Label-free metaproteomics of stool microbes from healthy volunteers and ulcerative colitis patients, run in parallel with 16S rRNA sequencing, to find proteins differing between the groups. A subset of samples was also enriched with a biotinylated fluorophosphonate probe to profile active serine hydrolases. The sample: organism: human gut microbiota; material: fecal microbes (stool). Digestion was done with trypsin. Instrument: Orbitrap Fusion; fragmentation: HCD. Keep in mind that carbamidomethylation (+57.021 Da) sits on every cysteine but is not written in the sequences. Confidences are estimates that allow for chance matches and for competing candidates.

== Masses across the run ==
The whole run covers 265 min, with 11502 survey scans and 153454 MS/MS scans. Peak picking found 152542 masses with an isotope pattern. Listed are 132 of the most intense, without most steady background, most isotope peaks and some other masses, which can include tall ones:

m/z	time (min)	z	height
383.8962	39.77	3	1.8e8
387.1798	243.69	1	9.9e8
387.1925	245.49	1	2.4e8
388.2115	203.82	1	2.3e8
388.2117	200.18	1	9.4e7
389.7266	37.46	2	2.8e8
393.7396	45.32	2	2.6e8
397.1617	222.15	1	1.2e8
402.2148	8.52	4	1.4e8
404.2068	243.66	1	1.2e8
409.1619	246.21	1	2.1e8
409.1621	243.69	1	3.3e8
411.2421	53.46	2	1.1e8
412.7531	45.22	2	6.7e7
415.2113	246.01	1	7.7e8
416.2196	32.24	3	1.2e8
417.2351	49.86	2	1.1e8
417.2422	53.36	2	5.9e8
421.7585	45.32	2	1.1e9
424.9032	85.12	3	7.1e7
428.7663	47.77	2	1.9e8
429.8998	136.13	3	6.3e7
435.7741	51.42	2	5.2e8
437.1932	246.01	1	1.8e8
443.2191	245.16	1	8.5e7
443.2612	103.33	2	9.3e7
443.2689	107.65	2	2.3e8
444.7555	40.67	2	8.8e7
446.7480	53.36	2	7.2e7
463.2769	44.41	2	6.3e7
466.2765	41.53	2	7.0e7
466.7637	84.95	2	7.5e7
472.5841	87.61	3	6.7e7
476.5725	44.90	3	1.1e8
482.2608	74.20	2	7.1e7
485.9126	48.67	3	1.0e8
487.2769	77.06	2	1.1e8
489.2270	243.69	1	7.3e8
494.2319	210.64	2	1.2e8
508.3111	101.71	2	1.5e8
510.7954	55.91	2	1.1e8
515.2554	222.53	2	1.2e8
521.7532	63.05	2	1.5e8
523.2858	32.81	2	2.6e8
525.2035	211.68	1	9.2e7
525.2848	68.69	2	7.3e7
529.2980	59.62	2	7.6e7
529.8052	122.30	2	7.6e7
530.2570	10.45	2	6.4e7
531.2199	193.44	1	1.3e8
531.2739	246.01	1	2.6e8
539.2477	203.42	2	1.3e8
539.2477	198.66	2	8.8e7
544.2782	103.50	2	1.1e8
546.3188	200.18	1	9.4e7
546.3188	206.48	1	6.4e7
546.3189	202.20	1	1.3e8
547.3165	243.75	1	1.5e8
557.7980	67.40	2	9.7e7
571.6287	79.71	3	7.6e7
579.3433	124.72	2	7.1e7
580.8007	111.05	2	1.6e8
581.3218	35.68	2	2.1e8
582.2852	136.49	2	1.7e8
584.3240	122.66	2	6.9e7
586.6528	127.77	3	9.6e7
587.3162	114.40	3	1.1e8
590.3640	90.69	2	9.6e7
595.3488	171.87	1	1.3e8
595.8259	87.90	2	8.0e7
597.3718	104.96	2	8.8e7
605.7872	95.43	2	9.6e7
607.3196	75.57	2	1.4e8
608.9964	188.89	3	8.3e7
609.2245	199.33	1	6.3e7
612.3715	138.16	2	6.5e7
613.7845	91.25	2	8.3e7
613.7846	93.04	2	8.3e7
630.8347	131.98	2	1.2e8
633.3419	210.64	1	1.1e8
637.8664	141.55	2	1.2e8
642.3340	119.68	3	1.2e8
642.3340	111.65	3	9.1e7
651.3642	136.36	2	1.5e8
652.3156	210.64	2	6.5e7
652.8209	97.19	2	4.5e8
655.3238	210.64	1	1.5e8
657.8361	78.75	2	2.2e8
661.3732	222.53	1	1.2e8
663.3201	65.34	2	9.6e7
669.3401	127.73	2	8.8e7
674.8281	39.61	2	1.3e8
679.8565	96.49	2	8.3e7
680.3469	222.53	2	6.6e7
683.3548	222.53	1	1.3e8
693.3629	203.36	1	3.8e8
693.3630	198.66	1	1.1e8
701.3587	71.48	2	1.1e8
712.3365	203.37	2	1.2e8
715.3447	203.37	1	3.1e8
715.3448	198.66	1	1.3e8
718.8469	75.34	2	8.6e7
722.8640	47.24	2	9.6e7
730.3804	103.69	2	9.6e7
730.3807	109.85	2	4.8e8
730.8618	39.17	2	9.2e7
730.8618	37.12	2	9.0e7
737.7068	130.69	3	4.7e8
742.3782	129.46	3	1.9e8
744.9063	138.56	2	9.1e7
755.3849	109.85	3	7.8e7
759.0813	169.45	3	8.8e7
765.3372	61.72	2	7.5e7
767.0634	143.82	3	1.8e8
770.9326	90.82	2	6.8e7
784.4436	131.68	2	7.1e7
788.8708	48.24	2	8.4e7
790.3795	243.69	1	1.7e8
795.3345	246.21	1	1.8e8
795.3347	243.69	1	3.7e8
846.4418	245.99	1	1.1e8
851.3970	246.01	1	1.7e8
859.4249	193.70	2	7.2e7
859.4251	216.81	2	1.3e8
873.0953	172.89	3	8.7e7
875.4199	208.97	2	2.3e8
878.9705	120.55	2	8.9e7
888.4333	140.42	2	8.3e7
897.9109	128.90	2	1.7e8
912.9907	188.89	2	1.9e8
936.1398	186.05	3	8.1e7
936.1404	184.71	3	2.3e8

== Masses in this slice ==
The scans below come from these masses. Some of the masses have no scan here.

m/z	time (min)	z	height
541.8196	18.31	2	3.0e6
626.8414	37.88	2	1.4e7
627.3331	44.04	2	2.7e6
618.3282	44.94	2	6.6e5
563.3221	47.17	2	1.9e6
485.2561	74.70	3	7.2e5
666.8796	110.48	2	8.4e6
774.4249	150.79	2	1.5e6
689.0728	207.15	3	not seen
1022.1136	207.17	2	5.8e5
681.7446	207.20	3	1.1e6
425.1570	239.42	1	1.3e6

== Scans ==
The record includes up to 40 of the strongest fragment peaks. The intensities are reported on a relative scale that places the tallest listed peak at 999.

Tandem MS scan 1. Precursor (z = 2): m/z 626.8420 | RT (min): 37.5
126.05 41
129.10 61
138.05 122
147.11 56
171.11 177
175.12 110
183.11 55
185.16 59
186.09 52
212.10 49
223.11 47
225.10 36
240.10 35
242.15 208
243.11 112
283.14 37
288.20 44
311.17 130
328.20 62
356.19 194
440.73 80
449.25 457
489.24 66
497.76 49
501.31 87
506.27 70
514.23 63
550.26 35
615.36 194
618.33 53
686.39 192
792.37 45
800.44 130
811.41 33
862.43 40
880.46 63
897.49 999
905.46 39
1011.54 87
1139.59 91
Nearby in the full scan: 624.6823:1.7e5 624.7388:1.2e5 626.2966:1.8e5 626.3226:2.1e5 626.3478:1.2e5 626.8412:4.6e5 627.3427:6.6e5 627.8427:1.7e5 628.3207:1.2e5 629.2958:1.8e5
Best hit: IGANPNANGGVIR
ID confidence: near certain
Peaks accounted for:
897.49 y9
449.25 y9++
242.15 b3
615.36 y6
356.19 b4
686.39 y7
171.11 b2
800.44 y8
243.11 int GAN
175.12 y1
1139.59 y12
501.31 y5
1011.54 y10
440.73 y9-NH3++
506.27 y10++
880.46 y9-NH3
328.20 a4
618.33 p-NH3++
186.09 int AN
212.10 int NP
497.76 y10-NH3++
792.37 b9-NH3
288.20 y2
283.14 int ANP
550.26 b6-NH3

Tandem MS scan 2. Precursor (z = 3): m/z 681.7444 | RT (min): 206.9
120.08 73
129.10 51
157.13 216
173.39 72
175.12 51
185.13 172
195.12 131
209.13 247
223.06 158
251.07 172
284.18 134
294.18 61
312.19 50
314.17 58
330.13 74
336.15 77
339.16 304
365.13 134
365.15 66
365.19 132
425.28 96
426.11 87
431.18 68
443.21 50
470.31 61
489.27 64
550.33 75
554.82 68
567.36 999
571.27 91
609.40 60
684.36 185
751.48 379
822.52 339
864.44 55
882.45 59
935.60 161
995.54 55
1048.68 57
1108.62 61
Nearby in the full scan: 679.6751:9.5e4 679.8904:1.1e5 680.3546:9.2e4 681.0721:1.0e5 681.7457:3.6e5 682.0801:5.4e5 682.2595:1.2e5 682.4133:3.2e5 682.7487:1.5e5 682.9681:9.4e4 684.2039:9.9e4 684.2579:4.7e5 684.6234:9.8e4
Best hit: AIEEAGIPTIIIAALPPVVR
ID confidence: near certain
Peaks accounted for:
567.36 y5
751.48 y7
822.52 y8
157.13 a2
684.36 b7
185.13 b2
935.60 y9
284.18 y5++
425.28 int IPTI
571.27 b6
550.33 y5-NH3
330.13 int EEA
1108.62 b11
294.18 int PPV
470.31 y4
609.40 int PTIIIA
882.45 b9
314.17 b3
1048.68 y10
864.44 b9-H2O
995.54 b10
175.12 y1
312.19 int IPT
443.21 b4

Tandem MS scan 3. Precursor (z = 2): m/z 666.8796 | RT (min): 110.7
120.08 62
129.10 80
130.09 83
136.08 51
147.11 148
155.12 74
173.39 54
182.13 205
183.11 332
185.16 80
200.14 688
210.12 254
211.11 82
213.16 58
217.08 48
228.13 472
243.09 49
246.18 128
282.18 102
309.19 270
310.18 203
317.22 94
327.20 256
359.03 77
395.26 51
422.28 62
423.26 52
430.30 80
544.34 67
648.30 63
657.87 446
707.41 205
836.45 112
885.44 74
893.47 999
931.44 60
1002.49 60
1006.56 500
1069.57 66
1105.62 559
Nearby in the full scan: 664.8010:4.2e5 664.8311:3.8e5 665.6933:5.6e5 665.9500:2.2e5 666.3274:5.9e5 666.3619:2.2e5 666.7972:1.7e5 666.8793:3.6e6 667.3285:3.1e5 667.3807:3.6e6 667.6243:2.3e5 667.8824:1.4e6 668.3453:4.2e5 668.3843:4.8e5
Best hit: QVVLGEYNLAVK
ID confidence: near certain
Peaks accounted for:
893.47 y8
200.14 a2
1105.62 y10
1006.56 y9
228.13 b2
657.87 p-H2O++
309.19 b3-H2O
327.20 b3
210.12 b2-H2O
707.41 y6
310.18 b3-NH3
147.11 y1
246.18 y2
836.45 y7
317.22 y3
130.09 y1-NH3
211.11 b2-NH3
129.10 y1-H2O
430.30 y4
185.16 int VL-CO
885.44 b8-H2O
544.34 y5
1069.57 b10-H2O
422.28 b4-H2O
213.16 int VL
423.26 b4-NH3
136.08 immonium Y

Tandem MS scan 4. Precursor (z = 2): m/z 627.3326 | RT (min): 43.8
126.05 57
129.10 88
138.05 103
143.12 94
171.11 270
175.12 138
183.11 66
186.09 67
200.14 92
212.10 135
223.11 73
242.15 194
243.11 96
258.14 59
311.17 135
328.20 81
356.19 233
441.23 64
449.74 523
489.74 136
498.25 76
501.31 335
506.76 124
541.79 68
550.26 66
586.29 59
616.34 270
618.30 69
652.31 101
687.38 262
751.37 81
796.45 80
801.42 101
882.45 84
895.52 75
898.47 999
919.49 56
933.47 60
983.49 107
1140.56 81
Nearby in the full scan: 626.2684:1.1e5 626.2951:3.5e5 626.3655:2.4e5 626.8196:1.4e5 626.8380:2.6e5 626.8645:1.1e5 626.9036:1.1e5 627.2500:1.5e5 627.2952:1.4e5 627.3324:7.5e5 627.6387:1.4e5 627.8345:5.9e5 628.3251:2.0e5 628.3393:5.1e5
Relative to scan 1, this peptide measures about 0.98 Da heavier. Shared peaks include that scan's b2, b3, b4, y1 and y5. Shifted by that mass, divided by the ion's charge: scan 1's y6 to 616.34, y7 to 687.38, y8 to 801.42, y9 to 898.47, y9++ to 449.74.
Best hit: IGANPNAN[Deamidated]GGVIR
ID confidence: near certain
Peaks accounted for:
898.47 y9
449.74 y9++
501.31 y5
616.34 y6
171.11 b2
687.38 y7
356.19 b4
242.15 b3
175.12 y1
212.10 int NP
506.76 y10++
801.42 y8
243.11 int GAN
143.12 a2
328.20 a4
1140.56 y12
498.25 y10-NH3++
186.09 int AN
550.26 b6-NH3
441.23 y9-NH3++

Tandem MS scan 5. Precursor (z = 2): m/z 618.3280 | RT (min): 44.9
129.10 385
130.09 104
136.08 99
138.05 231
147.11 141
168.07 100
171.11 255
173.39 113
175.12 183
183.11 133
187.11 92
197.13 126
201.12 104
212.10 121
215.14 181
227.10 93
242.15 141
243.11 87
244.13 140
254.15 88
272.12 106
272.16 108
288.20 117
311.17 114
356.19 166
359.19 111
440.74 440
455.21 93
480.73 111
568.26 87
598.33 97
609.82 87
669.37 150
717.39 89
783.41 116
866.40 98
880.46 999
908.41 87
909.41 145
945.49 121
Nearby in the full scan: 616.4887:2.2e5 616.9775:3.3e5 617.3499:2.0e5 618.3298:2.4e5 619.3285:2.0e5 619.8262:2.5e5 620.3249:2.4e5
Relative to scan 1, the neutral mass is about 17.03 Da lighter. The peaks in common include that scan's b2, b3, b4, y1 and y2. Shifted by that mass, divided by the ion's charge: scan 1's y6 to 598.33, y7 to 669.37, y8 to 783.41, y9 to 880.46, y9++ to 440.74.
Best hit: IGANPNAN[Ammonia-loss]GGVIR
ID confidence: likely
Peaks accounted for:
880.46 y9
440.74 y9++
171.11 b2
175.12 y1
356.19 b4
669.37 y7
242.15 b3
212.10 int NP
288.20 y2
783.41 y8
598.33 y6
243.11 int GAN
609.82 p-NH3++

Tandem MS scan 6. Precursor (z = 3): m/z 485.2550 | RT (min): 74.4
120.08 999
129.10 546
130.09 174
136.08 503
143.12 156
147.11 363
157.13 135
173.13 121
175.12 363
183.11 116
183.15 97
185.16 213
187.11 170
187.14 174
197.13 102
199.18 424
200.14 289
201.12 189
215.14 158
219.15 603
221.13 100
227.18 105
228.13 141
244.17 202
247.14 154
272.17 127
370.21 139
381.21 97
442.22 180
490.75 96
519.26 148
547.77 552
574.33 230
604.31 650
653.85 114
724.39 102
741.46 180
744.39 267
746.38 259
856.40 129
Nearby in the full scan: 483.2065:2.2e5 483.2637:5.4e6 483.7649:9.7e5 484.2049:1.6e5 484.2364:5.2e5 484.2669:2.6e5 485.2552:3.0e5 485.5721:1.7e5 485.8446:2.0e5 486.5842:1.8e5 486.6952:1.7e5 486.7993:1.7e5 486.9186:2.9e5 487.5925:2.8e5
Best hit: FVIGGPHGDAGLTGR
ID confidence: near certain
Peaks accounted for:
120.08 immonium F
604.31 y13++
219.15 a2
547.77 y12++
175.12 y1
746.38 y8
574.33 y6
442.22 y9++
187.14 int LT-CO
215.14 int LT
247.14 b2
519.26 y11++
228.13 int IGG
653.85 y14++
197.13 int LT-H2O
490.75 y10++

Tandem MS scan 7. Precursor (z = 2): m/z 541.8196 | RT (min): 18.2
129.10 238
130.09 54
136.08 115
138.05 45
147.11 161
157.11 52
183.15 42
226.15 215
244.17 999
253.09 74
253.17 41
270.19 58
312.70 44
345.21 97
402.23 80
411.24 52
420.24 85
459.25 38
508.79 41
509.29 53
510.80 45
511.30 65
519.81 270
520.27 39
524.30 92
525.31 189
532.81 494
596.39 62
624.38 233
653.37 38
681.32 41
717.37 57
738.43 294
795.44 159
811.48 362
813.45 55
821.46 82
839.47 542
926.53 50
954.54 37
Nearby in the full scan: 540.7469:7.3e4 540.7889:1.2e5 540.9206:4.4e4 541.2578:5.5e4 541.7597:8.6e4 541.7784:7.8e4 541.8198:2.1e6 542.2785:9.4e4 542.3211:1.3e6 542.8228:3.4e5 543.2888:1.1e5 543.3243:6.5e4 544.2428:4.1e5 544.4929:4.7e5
Best hit: RLPSAVNTPK
ID confidence: near certain
Peaks accounted for:
244.17 y2
839.47 b8
532.81 p-H2O++
738.43 b7
129.10 y1-H2O
624.38 b6
226.15 y2-H2O
525.31 b5
147.11 y1
345.21 y3
420.24 b8++
821.46 b8-H2O
596.39 a6
270.19 b2
813.45 y8
130.09 y1-NH3
411.24 b8-H2O++
926.53 y9
312.70 b6++
253.17 b2-NH3
459.25 y4

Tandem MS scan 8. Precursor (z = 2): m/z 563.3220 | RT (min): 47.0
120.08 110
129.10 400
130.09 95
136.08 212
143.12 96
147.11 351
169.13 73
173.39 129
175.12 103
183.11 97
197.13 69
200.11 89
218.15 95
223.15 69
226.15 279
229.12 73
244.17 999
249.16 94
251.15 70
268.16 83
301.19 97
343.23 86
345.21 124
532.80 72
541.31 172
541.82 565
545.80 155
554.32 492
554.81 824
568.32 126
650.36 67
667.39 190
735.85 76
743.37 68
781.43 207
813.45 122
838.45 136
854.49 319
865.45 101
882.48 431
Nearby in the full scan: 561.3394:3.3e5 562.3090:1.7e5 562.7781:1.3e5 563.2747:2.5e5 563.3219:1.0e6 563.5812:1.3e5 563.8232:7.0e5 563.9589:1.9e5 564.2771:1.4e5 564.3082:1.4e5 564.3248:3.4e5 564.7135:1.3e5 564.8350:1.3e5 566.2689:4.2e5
Against scan 7, the neutral mass is about 43.00 Da heavier. Shared peaks include scan 7's y1, y2, y3 and y8. Shifted by that mass: that scan's b5 to 568.32, b6 to 667.39, b7 to 781.43, b8 to 882.48.
Best hit: [Carbamyl]-RLPSAVNTPK
ID confidence: very likely
Peaks accounted for:
244.17 y2
554.81 p-NH3++
554.32 p-H2O++
882.48 b8
129.10 y1-H2O
147.11 y1
854.49 a8
226.15 y2-H2O
781.43 b7
667.39 b6
568.32 b5
345.21 y3
813.45 y8
865.45 b8-NH3
130.09 y1-NH3
200.11 b1
650.36 b6-NH3

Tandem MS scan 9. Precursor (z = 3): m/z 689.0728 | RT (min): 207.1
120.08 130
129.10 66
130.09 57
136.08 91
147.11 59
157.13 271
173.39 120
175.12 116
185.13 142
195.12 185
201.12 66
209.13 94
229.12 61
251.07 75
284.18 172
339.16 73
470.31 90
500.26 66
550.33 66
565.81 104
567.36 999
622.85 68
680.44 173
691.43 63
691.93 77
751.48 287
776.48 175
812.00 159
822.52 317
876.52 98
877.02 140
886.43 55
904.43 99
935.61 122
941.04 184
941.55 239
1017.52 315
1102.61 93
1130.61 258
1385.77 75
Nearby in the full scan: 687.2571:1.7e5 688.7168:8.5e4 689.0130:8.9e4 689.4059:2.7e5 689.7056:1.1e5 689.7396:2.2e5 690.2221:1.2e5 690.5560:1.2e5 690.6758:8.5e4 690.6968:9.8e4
Best hit: no peptide assigned

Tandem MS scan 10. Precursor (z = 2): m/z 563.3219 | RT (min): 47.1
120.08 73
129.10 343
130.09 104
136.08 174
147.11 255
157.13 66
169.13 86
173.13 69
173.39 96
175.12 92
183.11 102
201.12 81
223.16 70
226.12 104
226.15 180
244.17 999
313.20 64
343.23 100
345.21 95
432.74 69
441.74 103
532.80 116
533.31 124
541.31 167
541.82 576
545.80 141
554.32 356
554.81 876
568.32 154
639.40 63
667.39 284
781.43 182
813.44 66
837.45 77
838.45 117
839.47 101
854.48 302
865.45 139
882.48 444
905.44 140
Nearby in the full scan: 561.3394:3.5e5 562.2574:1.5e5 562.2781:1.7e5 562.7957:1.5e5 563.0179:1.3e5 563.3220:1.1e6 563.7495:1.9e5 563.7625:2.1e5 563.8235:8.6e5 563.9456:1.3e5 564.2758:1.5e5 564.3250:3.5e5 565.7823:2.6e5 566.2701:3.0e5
Same precursor as scan 8 and at about the same time. Shared peaks include that scan's b5, b6, b7, b8, y1, y2, y3 and y8.
Best hit: [Carbamyl]-RLPSAVNTPK
ID confidence: likely
Peaks accounted for:
244.17 y2
554.81 p-NH3++
882.48 b8
554.32 p-H2O++
129.10 y1-H2O
854.48 a8
667.39 b6
147.11 y1
781.43 b7
226.15 y2-H2O
568.32 b5
865.45 b8-NH3
130.09 y1-NH3
441.74 b8++
345.21 y3
432.74 b8-H2O++
813.44 y8
313.20 b2
639.40 a6

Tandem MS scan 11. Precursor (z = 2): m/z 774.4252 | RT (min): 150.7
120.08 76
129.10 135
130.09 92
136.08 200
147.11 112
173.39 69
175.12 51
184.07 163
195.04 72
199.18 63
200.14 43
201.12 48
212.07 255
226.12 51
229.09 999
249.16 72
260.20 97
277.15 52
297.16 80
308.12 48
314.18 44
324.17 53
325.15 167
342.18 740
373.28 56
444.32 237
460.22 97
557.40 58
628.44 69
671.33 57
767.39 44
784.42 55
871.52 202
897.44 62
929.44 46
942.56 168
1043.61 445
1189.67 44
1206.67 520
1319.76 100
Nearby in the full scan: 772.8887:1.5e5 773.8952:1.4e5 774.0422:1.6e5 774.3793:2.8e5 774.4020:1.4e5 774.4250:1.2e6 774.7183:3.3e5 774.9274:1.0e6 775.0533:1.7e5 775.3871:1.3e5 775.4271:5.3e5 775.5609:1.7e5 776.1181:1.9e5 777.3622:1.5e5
Best hit: NNLYTANEAIALLK
ID confidence: near certain
Peaks accounted for:
229.09 b2
342.18 b3
1206.67 y11
1043.61 y10
212.07 b2-NH3
444.32 y4
871.52 y8
136.08 immonium Y
942.56 y9
325.15 b3-NH3
129.10 y1-H2O
147.11 y1
1319.76 y12
260.20 y2
130.09 y1-NH3
249.16 int LY-CO
628.44 y6
557.40 y5
373.28 y3
324.17 b3-H2O
277.15 int LY
314.18 a3

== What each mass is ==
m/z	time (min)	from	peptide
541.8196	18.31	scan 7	RLPSAVNTPK
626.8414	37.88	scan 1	IGANPNANGGVIR
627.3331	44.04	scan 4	IGANPNAN[Deamidated]GGVIR
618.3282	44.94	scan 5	IGANPNAN[Ammonia-loss]GGVIR (uncertain)
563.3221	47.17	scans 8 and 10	[Carbamyl]-RLPSAVNTPK
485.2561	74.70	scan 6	FVIGGPHGDAGLTGR
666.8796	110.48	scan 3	QVVLGEYNLAVK
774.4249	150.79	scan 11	NNLYTANEAIALLK
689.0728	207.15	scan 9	unlabelled
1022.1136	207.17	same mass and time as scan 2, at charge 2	AIEEAGIPTIIIAALPPVVR
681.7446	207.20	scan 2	AIEEAGIPTIIIAALPPVVR
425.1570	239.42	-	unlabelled